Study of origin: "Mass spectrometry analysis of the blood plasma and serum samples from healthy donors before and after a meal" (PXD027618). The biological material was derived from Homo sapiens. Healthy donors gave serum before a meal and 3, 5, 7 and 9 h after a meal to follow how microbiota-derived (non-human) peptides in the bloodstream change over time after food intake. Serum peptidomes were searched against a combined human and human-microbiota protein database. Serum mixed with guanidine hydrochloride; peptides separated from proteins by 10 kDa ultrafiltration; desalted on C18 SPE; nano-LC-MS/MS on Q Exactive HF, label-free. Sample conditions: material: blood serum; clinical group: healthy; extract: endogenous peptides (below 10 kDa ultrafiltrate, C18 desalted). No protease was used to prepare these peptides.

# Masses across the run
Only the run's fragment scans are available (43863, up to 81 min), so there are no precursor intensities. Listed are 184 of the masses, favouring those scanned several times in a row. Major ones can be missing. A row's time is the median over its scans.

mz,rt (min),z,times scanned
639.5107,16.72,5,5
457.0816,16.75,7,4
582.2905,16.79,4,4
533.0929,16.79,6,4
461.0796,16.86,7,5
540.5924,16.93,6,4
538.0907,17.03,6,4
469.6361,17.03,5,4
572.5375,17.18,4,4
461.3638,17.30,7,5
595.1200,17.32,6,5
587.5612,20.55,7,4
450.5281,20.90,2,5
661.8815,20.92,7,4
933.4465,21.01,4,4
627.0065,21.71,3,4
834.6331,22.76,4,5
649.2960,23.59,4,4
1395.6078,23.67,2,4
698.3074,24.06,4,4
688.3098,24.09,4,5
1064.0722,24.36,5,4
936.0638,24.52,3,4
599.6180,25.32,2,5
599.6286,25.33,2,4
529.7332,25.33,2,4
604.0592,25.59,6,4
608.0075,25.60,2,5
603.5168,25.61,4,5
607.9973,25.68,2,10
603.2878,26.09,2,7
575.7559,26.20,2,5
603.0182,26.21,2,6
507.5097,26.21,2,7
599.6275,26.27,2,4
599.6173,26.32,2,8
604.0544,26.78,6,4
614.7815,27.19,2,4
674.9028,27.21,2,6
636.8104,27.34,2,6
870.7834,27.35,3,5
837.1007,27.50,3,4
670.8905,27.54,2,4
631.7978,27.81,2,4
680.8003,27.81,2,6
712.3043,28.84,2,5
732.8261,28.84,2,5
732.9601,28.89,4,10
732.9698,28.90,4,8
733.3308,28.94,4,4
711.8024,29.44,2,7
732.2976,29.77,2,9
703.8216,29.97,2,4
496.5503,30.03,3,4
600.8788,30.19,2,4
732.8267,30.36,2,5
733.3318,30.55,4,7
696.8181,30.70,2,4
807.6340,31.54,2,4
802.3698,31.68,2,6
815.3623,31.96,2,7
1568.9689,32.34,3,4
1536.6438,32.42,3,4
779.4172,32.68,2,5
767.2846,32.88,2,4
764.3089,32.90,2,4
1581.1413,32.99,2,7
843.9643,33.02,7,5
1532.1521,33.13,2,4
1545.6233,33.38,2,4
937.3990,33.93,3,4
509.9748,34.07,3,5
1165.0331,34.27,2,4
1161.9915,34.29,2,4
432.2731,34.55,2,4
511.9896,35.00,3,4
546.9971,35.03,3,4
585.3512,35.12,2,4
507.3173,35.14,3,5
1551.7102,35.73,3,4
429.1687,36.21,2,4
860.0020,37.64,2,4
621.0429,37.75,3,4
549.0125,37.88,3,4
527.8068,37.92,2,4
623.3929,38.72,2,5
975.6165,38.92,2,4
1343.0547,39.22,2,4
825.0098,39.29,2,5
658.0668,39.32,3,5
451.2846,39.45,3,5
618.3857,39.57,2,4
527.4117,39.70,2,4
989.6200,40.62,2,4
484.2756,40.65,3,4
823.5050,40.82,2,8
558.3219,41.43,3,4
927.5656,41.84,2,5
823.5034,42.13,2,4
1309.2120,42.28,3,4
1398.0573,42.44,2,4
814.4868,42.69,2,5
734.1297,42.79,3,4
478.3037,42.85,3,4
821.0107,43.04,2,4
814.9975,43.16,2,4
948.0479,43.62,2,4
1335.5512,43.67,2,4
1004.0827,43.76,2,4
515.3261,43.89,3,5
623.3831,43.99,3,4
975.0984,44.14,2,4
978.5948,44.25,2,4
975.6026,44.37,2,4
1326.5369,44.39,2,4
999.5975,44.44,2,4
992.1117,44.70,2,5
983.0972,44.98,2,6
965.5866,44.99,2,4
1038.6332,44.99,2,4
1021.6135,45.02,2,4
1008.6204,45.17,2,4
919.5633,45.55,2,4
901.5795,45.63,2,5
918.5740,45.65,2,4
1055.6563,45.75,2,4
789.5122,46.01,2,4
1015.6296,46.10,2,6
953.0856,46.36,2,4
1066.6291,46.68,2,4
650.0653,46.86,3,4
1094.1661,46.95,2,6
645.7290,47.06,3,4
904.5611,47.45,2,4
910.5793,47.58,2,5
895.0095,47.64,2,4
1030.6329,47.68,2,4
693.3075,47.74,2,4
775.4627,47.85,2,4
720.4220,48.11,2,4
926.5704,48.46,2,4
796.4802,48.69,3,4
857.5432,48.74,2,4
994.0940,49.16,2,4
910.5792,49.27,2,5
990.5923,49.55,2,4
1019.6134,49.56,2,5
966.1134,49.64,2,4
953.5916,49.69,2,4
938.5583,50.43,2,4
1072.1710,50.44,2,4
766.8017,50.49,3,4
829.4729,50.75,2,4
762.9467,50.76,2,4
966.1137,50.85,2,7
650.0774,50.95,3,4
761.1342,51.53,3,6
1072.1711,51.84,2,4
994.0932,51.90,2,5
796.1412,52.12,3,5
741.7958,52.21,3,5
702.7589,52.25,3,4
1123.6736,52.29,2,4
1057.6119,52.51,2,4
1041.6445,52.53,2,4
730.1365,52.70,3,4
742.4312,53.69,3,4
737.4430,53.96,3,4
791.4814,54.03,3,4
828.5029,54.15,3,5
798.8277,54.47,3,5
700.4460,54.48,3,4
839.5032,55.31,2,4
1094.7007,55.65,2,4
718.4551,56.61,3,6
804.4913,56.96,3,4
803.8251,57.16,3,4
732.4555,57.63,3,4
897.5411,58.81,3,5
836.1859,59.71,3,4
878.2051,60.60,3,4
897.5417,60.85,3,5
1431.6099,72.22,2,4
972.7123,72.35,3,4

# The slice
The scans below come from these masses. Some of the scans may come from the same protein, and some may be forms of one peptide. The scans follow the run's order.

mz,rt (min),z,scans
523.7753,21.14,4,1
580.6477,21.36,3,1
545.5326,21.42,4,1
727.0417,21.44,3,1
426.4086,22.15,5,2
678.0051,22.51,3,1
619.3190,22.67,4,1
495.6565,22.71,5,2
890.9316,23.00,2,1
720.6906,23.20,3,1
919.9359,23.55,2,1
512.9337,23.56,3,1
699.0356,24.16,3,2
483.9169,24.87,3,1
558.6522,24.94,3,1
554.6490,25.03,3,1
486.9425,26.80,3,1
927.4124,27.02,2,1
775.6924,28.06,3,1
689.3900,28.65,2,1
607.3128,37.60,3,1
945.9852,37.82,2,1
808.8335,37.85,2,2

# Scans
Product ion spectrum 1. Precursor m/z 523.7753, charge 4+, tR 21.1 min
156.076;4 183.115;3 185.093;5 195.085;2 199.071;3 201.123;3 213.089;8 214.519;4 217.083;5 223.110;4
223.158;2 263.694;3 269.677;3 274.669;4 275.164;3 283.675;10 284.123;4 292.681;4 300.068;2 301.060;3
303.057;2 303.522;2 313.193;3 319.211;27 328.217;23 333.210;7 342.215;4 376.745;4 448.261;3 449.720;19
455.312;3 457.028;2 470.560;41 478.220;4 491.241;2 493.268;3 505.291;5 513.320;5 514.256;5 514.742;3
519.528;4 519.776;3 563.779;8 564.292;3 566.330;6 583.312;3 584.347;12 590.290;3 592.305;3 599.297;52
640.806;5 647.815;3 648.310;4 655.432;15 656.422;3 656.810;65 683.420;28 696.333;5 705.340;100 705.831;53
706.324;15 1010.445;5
Ion assignments: y12++ (705.340), y11++ (656.810), y10++ (599.297), y12+++ (470.560), b6 (683.420), y7++ (449.720), b5 (584.347), b5-H2O++ (283.675), internal-PD (213.089), y9++ (563.779), b6-H2O++ (333.210), b4 (513.320), y12-H2O++ (696.333), internal-PD-CO (185.093), y8-NH3 (1010.445), internal-ES (217.083), internal-PDA (284.123), b5++ (292.681), precursor-NH3++++ (519.528), b6++ (342.215), precursor-NH3++++ isotope (519.776), b8++ (448.261), y10-H2O++ (590.290), y11-H2O++ (647.815), a2 (201.123), internal-VRKA (455.312), internal-ES-H2O (199.071)
Best hit: EVRKAVPDAVESRYSRTE - 0.90

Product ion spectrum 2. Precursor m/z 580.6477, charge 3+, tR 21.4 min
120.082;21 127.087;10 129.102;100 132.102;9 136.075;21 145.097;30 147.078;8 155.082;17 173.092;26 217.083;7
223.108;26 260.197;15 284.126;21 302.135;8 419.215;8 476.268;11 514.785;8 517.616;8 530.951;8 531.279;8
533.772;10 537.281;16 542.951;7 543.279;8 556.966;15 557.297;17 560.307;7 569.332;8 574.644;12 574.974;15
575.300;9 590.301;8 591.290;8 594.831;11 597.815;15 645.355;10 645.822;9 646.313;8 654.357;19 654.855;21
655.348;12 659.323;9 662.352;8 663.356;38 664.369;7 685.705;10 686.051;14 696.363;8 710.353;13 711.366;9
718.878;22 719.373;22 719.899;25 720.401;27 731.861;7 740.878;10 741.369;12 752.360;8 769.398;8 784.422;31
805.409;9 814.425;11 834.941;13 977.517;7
Ion assignments: y11++ (663.356), y13++ (784.422), a2 (145.097), y12++ isotope (720.401), b2 (173.092), y12++ (719.899), b3-H2O (284.126), y11-NH3++ (654.855), y11-H2O++ (654.357), b2-H2O (155.082), y14+++ isotope (557.297), y2 (260.197), y14+++ (556.966), precursor-NH3+++ (574.974), y14++ (834.941), precursor-H2O+++ (574.644), y4 (476.268), y10++ (594.831), b13++ (740.878), y1 (132.102), y5 (591.290), b7++ (419.215), b3 (302.135), b13-H2O++ (731.861)
Best hit: ATELHERLAKDSEKL - 0.99

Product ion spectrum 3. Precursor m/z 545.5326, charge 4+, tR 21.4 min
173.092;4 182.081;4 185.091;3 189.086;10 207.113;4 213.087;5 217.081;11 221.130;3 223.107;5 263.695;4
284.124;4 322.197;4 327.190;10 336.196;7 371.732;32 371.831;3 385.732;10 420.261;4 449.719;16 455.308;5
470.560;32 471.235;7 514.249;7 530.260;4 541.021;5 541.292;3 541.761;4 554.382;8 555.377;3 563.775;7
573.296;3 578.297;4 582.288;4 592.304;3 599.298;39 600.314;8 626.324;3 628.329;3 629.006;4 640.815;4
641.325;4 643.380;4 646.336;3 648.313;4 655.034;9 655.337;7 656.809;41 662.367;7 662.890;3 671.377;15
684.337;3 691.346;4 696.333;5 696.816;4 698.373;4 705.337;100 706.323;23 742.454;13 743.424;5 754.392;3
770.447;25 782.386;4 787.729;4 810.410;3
Against scan 1, this peptide measures about 87.03 Da heavier. Recurring here: that scan's y7++, y9++, y10++, y11++, y12++ and y12+++. Shifted by that mass, divided by the ion's charge: that scan's b5 to 671.377 (b6 here), b5++ to 336.196 (b6++ here), b6 to 770.447 (b7 here), b6++ to 385.732 (b7++ here).
Ion assignments: y12++ (705.337), y11++ (656.809), y10++ (599.298), y12+++ (470.560), b7 (770.447), y7++ (449.719), b6 (671.377), a7 (742.454), b2 (217.081), b7++ (385.732), a2 (189.086), b6-H2O++ (327.190), b6++ (336.196), y8++ (514.249), y9++ (563.775), precursor-H2O++++ (541.021), internal-VRKA (455.308), internal-PD (213.087), y12-H2O++ (696.333), internal-PDA (284.124), y12-NH3++ (696.816), internal-PD-CO (185.091), b14-NH3++ (754.392), b16+++ (592.304)
Best hit: SEVRKAVPDAVESRYSRTE - 0.99

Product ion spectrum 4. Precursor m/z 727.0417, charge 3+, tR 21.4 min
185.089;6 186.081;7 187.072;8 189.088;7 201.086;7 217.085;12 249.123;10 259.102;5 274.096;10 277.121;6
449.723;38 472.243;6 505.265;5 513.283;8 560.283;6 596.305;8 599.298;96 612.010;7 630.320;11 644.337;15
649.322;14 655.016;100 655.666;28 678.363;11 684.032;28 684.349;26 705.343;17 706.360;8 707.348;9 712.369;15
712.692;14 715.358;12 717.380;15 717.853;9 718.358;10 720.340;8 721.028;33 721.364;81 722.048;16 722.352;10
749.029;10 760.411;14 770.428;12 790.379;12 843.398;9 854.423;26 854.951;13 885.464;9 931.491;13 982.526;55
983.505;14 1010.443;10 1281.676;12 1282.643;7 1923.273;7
The same neutral mass as scan 3, in a different charge state and at about the same time. Recurring here: that scan's b2, y7++, y10++ and y12++.
Ion assignments: y17+++ (655.016), y10++ (599.298), precursor-NH3+++ (721.364), b9 (982.526), y7++ (449.723), precursor-H2O+++ (721.028), y15++ (854.423), y12++ (705.343), b2 (217.085), b12 (1281.676), y14++ (790.379), y8-NH3 (1010.443), internal-DA (187.072), a2 (189.088), b4 (472.243)
Best hit: SEVRKAVPDAVESRYSRTE - 0.90

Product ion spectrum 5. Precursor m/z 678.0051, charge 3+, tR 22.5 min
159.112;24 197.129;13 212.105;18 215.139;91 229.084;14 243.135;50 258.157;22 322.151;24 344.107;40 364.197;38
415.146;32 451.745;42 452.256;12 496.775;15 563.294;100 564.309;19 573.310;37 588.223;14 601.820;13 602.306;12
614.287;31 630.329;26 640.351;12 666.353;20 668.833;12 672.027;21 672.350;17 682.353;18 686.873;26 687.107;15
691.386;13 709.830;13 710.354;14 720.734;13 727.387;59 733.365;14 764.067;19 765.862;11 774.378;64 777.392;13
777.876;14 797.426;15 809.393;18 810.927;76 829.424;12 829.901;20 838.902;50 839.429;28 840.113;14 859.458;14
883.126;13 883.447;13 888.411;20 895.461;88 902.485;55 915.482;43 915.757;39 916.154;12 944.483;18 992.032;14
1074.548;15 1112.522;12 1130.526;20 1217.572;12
Ion assignments: y5 (563.294), a2 (215.139), y14++ (774.378), y8 (902.485), b2 (243.135), y15++ (838.902), y8++ (451.745), b11++ (614.287), b10 (1130.526), y15-H2O++ (829.901), y10 (1074.548), y6 (691.386), y11++ (601.820), b10-H2O (1112.522), y14-NH3++ (765.862)
Best hit: EILESEEKGDPNKPSGFR - 0.99

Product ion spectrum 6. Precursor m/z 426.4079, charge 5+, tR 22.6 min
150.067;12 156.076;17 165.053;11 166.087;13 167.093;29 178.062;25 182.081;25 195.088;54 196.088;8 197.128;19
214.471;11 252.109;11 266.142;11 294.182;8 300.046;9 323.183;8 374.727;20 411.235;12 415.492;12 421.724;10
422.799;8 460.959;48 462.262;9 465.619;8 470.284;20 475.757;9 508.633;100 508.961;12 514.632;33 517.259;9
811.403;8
Ion assignments: none
Best hit: unidentified

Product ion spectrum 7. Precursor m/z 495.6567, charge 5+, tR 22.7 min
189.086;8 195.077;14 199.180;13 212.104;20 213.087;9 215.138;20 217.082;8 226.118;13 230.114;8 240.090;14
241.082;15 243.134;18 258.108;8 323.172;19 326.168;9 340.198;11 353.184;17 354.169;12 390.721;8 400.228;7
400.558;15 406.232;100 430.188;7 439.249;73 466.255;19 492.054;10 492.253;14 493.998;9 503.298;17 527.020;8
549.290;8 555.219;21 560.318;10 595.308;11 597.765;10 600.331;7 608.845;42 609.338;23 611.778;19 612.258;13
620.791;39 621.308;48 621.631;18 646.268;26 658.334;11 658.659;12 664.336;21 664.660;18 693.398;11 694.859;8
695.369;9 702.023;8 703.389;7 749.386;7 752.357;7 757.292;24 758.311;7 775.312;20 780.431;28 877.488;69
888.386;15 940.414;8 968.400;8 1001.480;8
Ion assignments: y11+++ (406.232), y8++ (439.249), y8 (877.488), y17+++ (621.308), y11++ (608.845), b11-H2O++ (620.791), y7 (780.431), y18+++ (664.336), internal-PN (212.104), internal-EI-CO (215.138), internal-EI (243.134), y9++ (503.298), b3-H2O (353.184), b2-NH3 (241.082), precursor-NH3^5 (492.253), b3-NH3 (354.169), y6 (693.398), b5-H2O (595.308), internal-PNK (340.198), precursor-H2O^5 (492.054), y10++ (560.318), internal-DP (213.087), internal-ES-CO (189.086), b2 (258.108), y19+++ (702.023), y13++ (694.859), internal-ES (217.082), b8-H2O (940.414), a2 (230.114), y15+++ (549.290), y7++ (390.721), y11-NH3++ (600.331)
Best hit: QEILESEEKGDPNKPSGFRSVK - 0.99

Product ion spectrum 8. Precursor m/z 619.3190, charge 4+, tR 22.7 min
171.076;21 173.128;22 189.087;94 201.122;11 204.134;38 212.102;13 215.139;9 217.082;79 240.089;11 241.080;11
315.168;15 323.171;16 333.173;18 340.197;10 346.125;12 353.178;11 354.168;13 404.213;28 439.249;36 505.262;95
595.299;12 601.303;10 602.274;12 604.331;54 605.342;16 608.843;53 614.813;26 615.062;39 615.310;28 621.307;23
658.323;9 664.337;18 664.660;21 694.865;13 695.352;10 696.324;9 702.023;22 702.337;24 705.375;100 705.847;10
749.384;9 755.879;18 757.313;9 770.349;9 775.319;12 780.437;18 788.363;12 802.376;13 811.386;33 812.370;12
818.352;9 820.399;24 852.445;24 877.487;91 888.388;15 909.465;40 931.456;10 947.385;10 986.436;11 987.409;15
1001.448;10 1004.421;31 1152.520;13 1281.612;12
The same neutral mass as scan 7, at another charge and at about the same time. The peaks in common include that scan's y7, y8, y8++, y11++, y13++, y17+++, y18+++ and y19+++.
Ion assignments: y8 (877.487), y11++ (608.843), precursor-NH3++++ (615.062), y8++ (439.249), b7-H2O (811.386), precursor-NH3++++ isotope (615.310), precursor-H2O++++ (614.813), y17+++ (621.307), y19+++ (702.023), y7 (780.437), y18+++ (664.337), internal-EKG (315.168), y13++ (694.865), b3-NH3 (354.168), b7-NH3 (812.370), b5-H2O (595.299), b2-NH3 (241.080), b3-H2O (353.178), internal-PNK (340.197), y17++ (931.456)
Best hit: QEILESEEKGDPNKPSGFRSVK - 0.90
Likely co-fragmented peptide: SEETKENEGFTVTAEGK/3 at m/z 619.29, with y2 (204.134), b2 (217.082), b3 (346.125), y4 (404.213), y5 (505.262), y6 (604.331), y7 (705.375), b7 (818.352), y8 (852.445), y9 (909.465), b9 (1004.421)

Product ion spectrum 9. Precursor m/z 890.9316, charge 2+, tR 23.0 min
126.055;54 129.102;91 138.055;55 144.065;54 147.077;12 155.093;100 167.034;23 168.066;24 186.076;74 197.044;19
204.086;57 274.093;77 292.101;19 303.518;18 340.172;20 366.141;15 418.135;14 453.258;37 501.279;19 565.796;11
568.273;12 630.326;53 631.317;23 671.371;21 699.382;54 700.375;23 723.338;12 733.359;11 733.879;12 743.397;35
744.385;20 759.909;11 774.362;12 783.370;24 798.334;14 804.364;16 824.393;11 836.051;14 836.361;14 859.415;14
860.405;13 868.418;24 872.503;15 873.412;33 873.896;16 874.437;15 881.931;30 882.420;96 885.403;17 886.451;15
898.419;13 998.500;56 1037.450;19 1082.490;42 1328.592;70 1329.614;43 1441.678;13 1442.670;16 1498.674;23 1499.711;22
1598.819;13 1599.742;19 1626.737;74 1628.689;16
Ion assignments: y1 (155.093), precursor-NH3++ (882.420), b12 (1328.592), b9 (998.500), b6 (699.382), y10 (1082.490), y4 (453.258), precursor-H2O++ (881.931), y7 (783.370), y3 (340.172), b13 isotope (1442.670), b13 (1441.678), y8 (898.419), y5 (568.273), y13++ (733.359)
Best hit: SLDRNLPSDSQDLGQH-[-0.9840] - 0.99

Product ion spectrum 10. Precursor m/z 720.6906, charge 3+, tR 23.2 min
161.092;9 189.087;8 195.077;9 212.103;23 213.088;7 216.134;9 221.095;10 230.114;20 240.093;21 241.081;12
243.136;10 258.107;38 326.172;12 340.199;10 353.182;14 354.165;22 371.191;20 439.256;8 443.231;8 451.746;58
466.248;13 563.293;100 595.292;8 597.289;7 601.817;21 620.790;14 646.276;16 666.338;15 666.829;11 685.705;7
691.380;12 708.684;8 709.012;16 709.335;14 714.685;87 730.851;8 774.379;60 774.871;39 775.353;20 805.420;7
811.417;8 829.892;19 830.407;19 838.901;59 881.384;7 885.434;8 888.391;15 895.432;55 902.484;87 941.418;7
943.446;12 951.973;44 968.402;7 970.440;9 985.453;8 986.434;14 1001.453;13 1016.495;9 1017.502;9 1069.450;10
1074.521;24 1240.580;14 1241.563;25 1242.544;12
Compared with scan 5, this peptide measures about 128.06 Da heavier. The peaks in common include that scan's y5, y6, y8, y8++, y11++, y14++ and y15++. Shifted by that mass: that scan's b2 to 371.191 (b3 here).
Ion assignments: y5 (563.293), precursor-H2O+++ (714.685), y8 (902.484), y14++ (774.379), y15++ (838.901), y8++ (451.746), y16++ (895.432), y17++ (951.973), b2 (258.107), b11-NH3 (1241.563), y10 (1074.521), internal-PN (212.103), b3-NH3 (354.165), y11++ (601.817), b2-H2O (240.093), b3 (371.191), a2 (230.114), y15-H2O++ (829.892), y12++ (666.338), b3-H2O (353.182), b11-H2O (1240.580), b11-H2O++ (620.790), y4 (466.248), b2-NH3 (241.081), y6 (691.380), internal-PNK (340.199), y9 (1017.502), y18++ (1016.495), y8-NH3++ (443.231), y13++ (730.851), internal-DP (213.088), b8-NH3 (941.418), y7 (805.420), y16+++ (597.289)
Best hit: QEILESEEKGDPNKPSGFR - 0.99

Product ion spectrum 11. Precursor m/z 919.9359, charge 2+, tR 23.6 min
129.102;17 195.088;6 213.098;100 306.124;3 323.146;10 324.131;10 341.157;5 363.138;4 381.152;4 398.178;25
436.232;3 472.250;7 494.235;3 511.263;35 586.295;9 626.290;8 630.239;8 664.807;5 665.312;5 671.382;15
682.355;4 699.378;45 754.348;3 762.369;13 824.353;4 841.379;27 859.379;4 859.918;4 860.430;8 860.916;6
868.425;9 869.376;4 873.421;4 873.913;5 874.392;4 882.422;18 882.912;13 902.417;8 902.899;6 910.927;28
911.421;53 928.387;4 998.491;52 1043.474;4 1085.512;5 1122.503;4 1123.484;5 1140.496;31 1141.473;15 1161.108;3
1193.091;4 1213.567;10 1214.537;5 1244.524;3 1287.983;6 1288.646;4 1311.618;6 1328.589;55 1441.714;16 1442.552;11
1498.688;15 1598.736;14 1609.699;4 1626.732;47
Relative to scan 9, the neutral mass is about 58.01 Da heavier. The peaks in common include that scan's b6 and b9. Shifted by that mass: that scan's y1 to 213.098 (y2 here), y3 to 398.178 (y4 here), y4 to 511.263 (y5 here), y5 to 626.290 (y6 here), y7 to 841.379 (y8 here).
Ion assignments: y2 (213.098), precursor-NH3++ (911.421), b9 (998.491), b6 (699.378), y5 (511.263), y11 (1140.496), precursor-H2O++ (910.927), y8 (841.379), y4 (398.178), b16++ (882.422), a6 (671.382), y14++ (762.369), y3-H2O (323.146), y3-NH3 (324.131), b5 (586.295), y6 (626.290), internal-PSDSQD (630.239), b4 (472.250), y2-H2O (195.088), b16-NH3++ (873.913), b12++ isotope (665.312), b12++ (664.807), y3 (341.157), y8-NH3 (824.353), b16-H2O++ (873.421), b6-NH3 (682.355), y4-NH3 (381.152), y7 (754.348), y5-NH3 (494.235), internal-LGQH (436.232)
Best hit: SLDRNLPSDSQDLGQHG - 0.99

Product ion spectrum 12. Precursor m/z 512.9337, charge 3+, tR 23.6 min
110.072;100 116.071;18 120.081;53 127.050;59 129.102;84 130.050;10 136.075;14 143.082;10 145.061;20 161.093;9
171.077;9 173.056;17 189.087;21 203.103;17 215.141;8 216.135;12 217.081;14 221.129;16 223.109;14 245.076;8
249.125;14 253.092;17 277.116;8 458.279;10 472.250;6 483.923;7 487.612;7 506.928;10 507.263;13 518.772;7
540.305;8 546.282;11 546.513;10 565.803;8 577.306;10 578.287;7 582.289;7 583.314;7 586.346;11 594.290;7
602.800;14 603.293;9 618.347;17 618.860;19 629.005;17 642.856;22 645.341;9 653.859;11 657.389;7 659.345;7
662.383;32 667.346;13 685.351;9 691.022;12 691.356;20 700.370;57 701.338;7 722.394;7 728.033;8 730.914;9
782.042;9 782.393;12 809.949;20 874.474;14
Ion assignments: imm(H) (110.072), b2++ (127.050), y12++ (700.370), y11++ (642.856), y2 (203.103), b2 (253.092), b10-NH3++ (602.800), precursor-NH3+++ (507.263), precursor-H2O+++ (506.928), internal-RSLD (472.250)
Best hit: HDNLRSLDRNLPS - 0.90

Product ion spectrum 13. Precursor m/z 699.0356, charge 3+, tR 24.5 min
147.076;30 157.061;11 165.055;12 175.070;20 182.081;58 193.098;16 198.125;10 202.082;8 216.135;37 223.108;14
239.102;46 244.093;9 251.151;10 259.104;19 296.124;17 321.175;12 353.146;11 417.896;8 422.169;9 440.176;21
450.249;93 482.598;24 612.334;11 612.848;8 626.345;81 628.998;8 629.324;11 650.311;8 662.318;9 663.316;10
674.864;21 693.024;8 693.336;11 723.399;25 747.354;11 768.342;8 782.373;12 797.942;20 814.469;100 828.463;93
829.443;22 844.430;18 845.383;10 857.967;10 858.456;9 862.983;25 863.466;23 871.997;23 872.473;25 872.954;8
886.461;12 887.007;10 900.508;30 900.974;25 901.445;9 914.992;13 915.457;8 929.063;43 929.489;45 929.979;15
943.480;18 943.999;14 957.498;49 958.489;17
Ion assignments: b16++ (828.463), y1 (182.081), b19++ (957.498), b18++ (900.508), b17-H2O++ (862.983), b17-NH3++ (863.466), b17++ (871.997), y4 (440.176), internal-SGN (259.104), y2 (296.124), y3 (353.146), y10++ (612.334), b8 (629.324), y4-H2O (422.169), internal-SGG (202.082), precursor-H2O+++ (693.024)
Best hit: GTLVSGGGKDRKLISWSGNY - 0.90

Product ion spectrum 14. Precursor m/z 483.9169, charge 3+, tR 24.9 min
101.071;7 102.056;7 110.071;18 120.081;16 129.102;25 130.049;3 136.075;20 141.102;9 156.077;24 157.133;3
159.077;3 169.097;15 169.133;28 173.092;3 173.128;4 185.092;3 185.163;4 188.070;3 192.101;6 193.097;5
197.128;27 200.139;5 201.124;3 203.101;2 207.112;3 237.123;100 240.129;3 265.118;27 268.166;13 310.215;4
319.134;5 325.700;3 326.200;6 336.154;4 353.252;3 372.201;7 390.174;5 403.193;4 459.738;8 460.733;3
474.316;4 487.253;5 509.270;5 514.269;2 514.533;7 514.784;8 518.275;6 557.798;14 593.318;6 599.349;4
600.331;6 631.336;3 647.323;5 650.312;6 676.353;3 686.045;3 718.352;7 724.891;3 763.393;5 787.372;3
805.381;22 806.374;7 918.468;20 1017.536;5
Ion assignments: a2 (237.123), internal-PV-CO (169.133), b2 (265.118), internal-PV (197.128), y1 (156.077), y7 (805.381), y8 (918.468), imm(Y) (136.075), imm(H) (110.071), internal-AP (169.097), y10++ (557.798), internal-APV (268.166), internal-AP-CO (141.102), y8++ (459.738), imm(E) (102.056), y6 (718.352), y10+++ (372.201), y11++ (593.318), y4 (518.275), y5 (647.323), y9 (1017.536), y3 (390.174), y2 (319.134), internal-KA (200.139), y9++ (509.270), internal-IS-CO (173.128), y7++ (403.193), b3 (336.154), internal-IS (201.124), y7-H2O (787.372), internal-SA (159.077), b5-H2O (514.269)
Best hit: TYAPVISAEKAYH - 0.99

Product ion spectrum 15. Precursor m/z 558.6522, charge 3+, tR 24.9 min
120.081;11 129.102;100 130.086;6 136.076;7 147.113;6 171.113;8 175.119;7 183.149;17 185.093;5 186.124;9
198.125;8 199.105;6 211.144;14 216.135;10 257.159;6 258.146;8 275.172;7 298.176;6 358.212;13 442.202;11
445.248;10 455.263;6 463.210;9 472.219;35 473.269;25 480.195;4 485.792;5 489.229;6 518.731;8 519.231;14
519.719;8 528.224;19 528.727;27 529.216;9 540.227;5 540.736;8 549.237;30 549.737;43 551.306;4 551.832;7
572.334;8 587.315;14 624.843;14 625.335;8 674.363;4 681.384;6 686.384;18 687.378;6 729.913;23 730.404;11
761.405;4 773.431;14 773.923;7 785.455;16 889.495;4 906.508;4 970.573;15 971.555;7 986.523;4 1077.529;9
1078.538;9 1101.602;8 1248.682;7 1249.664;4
Ion assignments: y1-H2O (129.102), y4 (473.269), y13++ (729.913), y6 (686.384), y7 (785.455), y9 (970.573), y5 (587.315), y11++ (624.843), y14++ (773.431), y3-H2O (358.212), imm(F) (120.081), b2 (216.135), b8++ (445.248), y10 (1101.602), y2-NH3 (258.146), b2-H2O (198.125), y11 (1248.682), y2 (275.172), internal-SPL (298.176), y12++ (681.384), y1 (147.113), y4-H2O (455.263), y2-H2O (257.159), y1-NH3 (130.086), b2-NH3 (199.105), y9++ (485.792), y10++ (551.306), b8 (889.495), b7 (761.405)
Best hit: KSPLFMGKVVNPTQK - 0.99

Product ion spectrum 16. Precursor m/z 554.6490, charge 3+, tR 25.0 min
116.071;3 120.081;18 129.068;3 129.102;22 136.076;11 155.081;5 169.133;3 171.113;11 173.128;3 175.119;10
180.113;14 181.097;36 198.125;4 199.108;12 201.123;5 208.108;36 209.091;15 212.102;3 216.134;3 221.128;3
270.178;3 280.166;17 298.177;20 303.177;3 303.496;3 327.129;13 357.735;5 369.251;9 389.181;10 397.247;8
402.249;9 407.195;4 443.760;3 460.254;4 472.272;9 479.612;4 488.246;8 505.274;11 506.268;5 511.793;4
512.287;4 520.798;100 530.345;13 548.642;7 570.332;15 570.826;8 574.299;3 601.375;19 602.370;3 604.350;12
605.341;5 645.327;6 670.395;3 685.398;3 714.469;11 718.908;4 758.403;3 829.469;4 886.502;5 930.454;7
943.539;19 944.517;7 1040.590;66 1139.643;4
Ion assignments: y10++ (520.798), y10 (1040.590), b2-H2O (208.108), internal-PT-H2O (181.097), internal-PTV (298.177), y9 (943.539), y5 (601.375), internal-PTV-H2O (280.166), y11++ (570.332), b2-NH3 (209.091), internal-PGGD (327.129), y4 (530.345), internal-PT (199.108), b6-H2O (604.350), internal-PT-CO (171.113), y6 (714.469), b5-H2O (505.274), y1 (175.119), y3 (402.249), y9++ (472.272), internal-PTVV (397.247), b10-H2O (930.454), precursor-H2O+++ (548.642), internal-TV (201.123), y6++ (357.735), internal-PG (155.081), b5-NH3 (506.268), y8 (886.502), b6-NH3 (605.341), b4-NH3 (407.195), a2 (198.125), y14++ (718.908), y10-H2O++ (511.793), y14+++ (479.612), y11 (1139.643), y10-NH3++ (512.287), y2 (303.177), internal-PGG (212.102), y8++ (443.760), y13++ (670.395), internal-TV-CO (173.128)
Best hit: QPPTVVPGGDLAKVQR - 0.99

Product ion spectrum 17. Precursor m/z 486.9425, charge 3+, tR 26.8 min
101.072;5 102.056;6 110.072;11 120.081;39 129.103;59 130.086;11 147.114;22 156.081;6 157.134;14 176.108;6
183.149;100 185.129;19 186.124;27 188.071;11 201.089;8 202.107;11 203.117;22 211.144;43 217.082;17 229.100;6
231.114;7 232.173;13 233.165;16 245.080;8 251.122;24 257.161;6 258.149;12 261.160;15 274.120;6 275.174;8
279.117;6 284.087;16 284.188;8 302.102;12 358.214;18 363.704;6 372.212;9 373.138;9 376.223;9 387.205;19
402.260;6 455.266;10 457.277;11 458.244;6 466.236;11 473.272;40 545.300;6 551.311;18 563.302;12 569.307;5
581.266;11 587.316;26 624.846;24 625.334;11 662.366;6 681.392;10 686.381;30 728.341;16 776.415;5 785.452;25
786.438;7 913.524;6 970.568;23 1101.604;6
Compared with scan 15, the neutral mass is about 215.13 Da lighter. Shared peaks include that scan's y5, y6, y7, y9, y10, y10++, y11++ and y12++.
Ion assignments: a2 (183.149), y1-H2O (129.103), b2 (211.144), y4 (473.272), imm(F) (120.081), y6 (686.381), internal-GK (186.124), y5 (587.316), y7 (785.452), y11++ (624.846), internal-FM-CO (251.122), y9 (970.568), y1 (147.114), b3 (358.214), y10++ (551.311), internal-LF-CO (233.165), internal-LF (261.160), y2-NH3 (258.149), y8++ (457.277), y1-NH3 (130.086), y12++ (681.392), y4-H2O (455.266), y3 (376.223), y2 (275.174), y10 (1101.604), y2-H2O (257.161), internal-FM (279.117), imm(Q) (101.072), y5-H2O (569.307)
Best hit: PLFMGKVVNPTQK - 0.99

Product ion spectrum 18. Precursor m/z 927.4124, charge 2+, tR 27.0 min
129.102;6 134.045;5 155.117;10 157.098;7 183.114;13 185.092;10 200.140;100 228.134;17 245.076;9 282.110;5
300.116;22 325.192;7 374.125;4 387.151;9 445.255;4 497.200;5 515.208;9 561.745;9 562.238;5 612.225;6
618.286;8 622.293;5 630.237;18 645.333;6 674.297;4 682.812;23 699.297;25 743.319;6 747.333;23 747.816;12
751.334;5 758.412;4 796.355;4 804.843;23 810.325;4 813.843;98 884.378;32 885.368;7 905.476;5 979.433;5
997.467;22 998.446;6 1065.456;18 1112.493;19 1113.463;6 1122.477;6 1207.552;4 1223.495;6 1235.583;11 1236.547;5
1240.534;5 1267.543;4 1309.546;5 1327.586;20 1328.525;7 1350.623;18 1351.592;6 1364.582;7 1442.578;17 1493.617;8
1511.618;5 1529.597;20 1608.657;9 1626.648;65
Ion assignments: a2 (200.140), y15++ (813.843), y8 (884.378), y6 (699.297), y15-H2O++ (804.843), y9 (997.467), y12 (1327.586), y10 (1112.493), internal-PSDSQD (630.237), b2 (228.134), y13 (1442.578), internal-PS (185.092), internal-PSDSQ (515.208), internal-PSDS (387.151), y15-H2O (1608.657), y2-H2O (245.076), b3 (325.192), internal-PS-CO (157.098), y11-NH3 (1223.495), y9-H2O (979.433), y1 (134.045), y5 (562.238), y12-H2O (1309.546), y11 (1240.534), y14-H2O (1511.618), b15++ (796.355), y3-H2O (374.125), y7-NH3 (810.325)
Best hit: NLPSDSQDLGQHGLEED - 0.99

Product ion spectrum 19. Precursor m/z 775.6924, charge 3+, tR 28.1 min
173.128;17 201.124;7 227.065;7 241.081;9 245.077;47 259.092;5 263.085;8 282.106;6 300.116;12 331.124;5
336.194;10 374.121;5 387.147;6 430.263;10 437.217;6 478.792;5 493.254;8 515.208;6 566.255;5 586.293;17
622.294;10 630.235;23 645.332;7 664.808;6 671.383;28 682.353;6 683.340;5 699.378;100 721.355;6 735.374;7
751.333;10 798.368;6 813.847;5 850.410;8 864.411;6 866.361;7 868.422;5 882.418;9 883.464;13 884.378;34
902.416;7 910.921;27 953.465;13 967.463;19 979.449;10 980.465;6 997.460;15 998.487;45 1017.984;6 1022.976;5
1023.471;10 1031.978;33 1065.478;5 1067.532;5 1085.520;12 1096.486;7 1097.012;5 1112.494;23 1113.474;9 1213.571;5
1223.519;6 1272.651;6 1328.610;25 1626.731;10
Relative to scan 18, this peptide measures about 471.25 Da heavier. Recurring here: that scan's y8, y9, y10 and y15++. Moved by the same mass, divided by the ion's charge: scan 18's b2 to 699.378 (b6 here), b15++ to 1031.978 (b19++ here).
Ion assignments: b6 (699.378), y2-H2O (245.077), b9 (998.487), y8 (884.378), b19++ (1031.978), a6 (671.383), b17++ (910.921), b12 (1328.610), y10 (1112.494), internal-PSDSQD (630.235), b18++ (967.463), b5 (586.293), a2 (173.128), y9 (997.460), b8 (883.464), b10 (1085.520), y9-H2O (979.449), b19-NH3++ (1023.471), b16++ (882.418), internal-EE-H2O (241.081), y2 (263.085), b17-NH3++ (902.416), b2 (201.124), y8-H2O (866.361), b13++ (721.355), b6-NH3 (682.353), b9-H2O (980.465), y11-NH3 (1223.519), internal-PSDSQ (515.208), b12++ (664.808), internal-HGLE (437.217), y3-H2O (374.121), internal-DSQ (331.124), b19-H2O++ (1022.976), b11 (1213.571), internal-EE (259.092), y15++ (813.847)
Best hit: SLDRNLPSDSQDLGQHGLEED - 0.99

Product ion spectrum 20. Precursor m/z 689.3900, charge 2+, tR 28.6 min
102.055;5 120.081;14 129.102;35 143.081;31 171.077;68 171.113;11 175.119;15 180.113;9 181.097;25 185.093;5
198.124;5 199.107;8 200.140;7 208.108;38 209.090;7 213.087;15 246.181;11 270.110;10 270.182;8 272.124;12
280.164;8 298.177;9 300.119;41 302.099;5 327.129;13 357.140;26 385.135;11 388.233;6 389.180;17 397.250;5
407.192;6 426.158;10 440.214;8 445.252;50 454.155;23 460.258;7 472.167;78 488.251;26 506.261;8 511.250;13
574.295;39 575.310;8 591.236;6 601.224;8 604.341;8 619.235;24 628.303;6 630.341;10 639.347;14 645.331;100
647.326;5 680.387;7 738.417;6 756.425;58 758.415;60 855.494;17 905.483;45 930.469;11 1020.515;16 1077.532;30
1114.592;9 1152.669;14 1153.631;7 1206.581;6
Relative to scan 16, this peptide measures about 284.16 Da lighter. Moved by the same mass: that scan's y4 to 246.181 (y2 here), y10 to 756.425 (y8 here), y11 to 855.494 (y9 here).
Ion assignments: b8-H2O (758.415), y8 (756.425), b2-H2O (208.108), y9 (855.494), y12 (1152.669), internal-PGGD (327.129), internal-PGGDLA (511.250), y2 (246.181), b10-H2O (930.469), internal-PTV (298.177), b12-H2O (1114.592), b6-H2O (604.341), b5-NH3 (506.261), internal-PGGDL (440.214), internal-PTV-H2O (280.164), b2-NH3 (209.090), precursor-H2O++ (680.387), b4-NH3 (407.192), y8-H2O (738.417), a2 (198.124)
Best hit: QPPTVVPGGDLAKV - 0.90

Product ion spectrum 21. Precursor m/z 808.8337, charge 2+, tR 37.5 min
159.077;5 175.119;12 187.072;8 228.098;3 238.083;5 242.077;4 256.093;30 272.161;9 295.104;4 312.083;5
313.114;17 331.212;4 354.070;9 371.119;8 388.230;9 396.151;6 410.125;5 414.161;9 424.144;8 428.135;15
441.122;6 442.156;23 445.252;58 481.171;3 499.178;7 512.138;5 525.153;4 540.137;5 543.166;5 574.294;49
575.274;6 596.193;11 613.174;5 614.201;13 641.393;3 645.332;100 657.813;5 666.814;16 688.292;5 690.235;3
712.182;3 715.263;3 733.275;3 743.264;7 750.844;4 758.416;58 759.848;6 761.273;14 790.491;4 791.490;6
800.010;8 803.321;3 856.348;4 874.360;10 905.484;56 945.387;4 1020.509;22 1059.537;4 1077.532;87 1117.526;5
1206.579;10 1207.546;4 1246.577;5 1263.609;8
Ion assignments: none
Best hit: no peptide assigned

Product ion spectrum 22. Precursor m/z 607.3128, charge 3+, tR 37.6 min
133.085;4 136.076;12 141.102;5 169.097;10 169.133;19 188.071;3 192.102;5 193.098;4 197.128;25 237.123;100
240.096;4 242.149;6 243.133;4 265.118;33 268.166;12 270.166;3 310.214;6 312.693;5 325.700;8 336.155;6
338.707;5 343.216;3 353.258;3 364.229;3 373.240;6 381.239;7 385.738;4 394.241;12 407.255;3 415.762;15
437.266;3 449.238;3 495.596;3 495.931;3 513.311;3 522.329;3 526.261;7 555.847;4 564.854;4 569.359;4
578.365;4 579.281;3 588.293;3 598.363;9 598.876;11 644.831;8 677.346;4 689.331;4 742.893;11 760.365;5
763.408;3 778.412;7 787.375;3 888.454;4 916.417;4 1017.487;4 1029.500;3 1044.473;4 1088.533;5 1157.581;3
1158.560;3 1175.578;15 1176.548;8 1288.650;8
Relative to scan 14, this peptide measures about 370.19 Da heavier. The peaks in common include that scan's b2 and b3. Shifted by that mass: scan 14's y1 to 526.261 (y4 here), y2 to 689.331 (y5 here), y3 to 760.365 (y6 here), y4 to 888.454 (y7 here), y6 to 1088.533 (y9 here).
Ion assignments: a2 (237.123), b2 (265.118), internal-PV (197.128), internal-PV-CO (169.133), y10 (1175.578), imm(Y) (136.076), internal-APV (268.166), y13++ (742.893), internal-AP (169.097), y11 (1288.650), y11++ (644.831), y14++ (778.412), y4 (526.261), internal-PVI (310.214), y2-H2O (242.149), b3 (336.155), y9 (1088.533), y6 (760.365), internal-AP-CO (141.102), y7 (888.454), y2-NH3 (243.133), y5 (689.331), y8 (1017.487), y10-NH3 (1158.560), y10++ (588.293), y13+++ isotope (495.931), y13+++ (495.596), y10-H2O++ (579.281)
Best hit: TYAPVISAEKAYHEQL - 0.99

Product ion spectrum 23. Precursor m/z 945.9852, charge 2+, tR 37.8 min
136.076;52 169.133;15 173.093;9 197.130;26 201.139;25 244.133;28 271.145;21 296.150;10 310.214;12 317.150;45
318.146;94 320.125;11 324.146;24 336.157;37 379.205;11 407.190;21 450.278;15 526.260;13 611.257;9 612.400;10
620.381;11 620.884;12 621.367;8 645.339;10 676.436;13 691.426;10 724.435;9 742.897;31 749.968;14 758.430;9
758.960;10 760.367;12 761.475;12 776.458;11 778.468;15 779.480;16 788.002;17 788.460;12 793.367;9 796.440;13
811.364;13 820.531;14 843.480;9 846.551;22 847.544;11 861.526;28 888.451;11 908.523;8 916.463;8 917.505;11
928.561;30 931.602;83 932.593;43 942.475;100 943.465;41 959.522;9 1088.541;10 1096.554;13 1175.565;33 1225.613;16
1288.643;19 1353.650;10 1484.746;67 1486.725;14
Relative to scan 22, the neutral mass is about 71.04 Da heavier. Shared peaks include scan 22's y4, y6, y7, y9, y10, y11 and y13++. Moved by the same mass: scan 22's b2 to 336.157 (b3 here), b3 to 407.190 (b4 here).
Ion assignments: b3-H2O (318.146), y13 (1484.746), imm(Y) (136.076), b3 (336.157), y10 (1175.565), y13++ (742.897), b4 (407.190), y11 (1288.643), y4 (526.260), y6 (760.367), y7 (888.451), y9 (1088.541), b2 (173.093)
Best hit: ATYAPVISAEKAYHEQL - 0.99

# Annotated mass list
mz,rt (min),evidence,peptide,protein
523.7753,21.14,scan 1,EVRKAVPDAVESRYSRTE,PECAM1
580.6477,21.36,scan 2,ATELHERLAKDSEKL,APOA4
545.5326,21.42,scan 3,SEVRKAVPDAVESRYSRTE,PECAM1
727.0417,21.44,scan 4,SEVRKAVPDAVESRYSRTE,PECAM1
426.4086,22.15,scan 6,unknown,-
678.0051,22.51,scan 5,EILESEEKGDPNKPSGFR,PDLIM1
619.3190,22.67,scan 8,QEILESEEKGDPNKPSGFRSVK,PDLIM1
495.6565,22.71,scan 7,QEILESEEKGDPNKPSGFRSVK,PDLIM1
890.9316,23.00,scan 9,SLDRNLPSDSQDLGQH-[-0.9840],SRGN
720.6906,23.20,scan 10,QEILESEEKGDPNKPSGFR,PDLIM1
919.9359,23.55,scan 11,SLDRNLPSDSQDLGQHG,SRGN
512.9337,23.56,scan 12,HDNLRSLDRNLPS,SRGN
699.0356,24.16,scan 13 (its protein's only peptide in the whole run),GTLVSGGGKDRKLISWSGNY,EML1 (rests on one peptide)
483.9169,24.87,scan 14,TYAPVISAEKAYH,TUBA1A (or a close relative)
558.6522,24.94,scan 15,KSPLFMGKVVNPTQK,SERPINA1
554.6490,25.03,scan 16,QPPTVVPGGDLAKVQR,TUBA1A (or a close relative)
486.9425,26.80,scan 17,PLFMGKVVNPTQK,SERPINA1
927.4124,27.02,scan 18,NLPSDSQDLGQHGLEED,SRGN
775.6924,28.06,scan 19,SLDRNLPSDSQDLGQHGLEED,SRGN
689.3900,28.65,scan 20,QPPTVVPGGDLAKV,TUBA1A (or a close relative)
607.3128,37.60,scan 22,TYAPVISAEKAYHEQL,TUBA1A (or a close relative)
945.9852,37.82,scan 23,ATYAPVISAEKAYHEQL,TUBA1A (or a close relative)
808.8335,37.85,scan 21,unknown,-

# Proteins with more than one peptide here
- Scans 1, 3 and 4: 2 peptides of Platelet endothelial cell adhesion molecule (PECAM1, P16284). These scans cover residues 714-732 of its 738 residues.
- Scans 5, 7, 8 and 10: 3 peptides of PDZ and LIM domain protein 1 (PDLIM1, O00151). These scans cover residues 220-241 of its 329 residues.
- Scans 9, 11, 12, 18 and 19: 5 peptides of Serglycin (SRGN, P10124). These scans cover residues 130-155 of its 158 residues.
- Scans 14, 16, 20, 22 and 23: 5 peptides of Tubulin alpha-1A chain (TUBA1A, Q71U36). These scans cover residues 270-286 and 358-373 of its 451 residues. Each could also come from a close relative.
- Scans 15 and 17: 2 peptides of Alpha-1-antitrypsin (SERPINA1, P01009). These scans cover residues 404-418 of its 418 residues.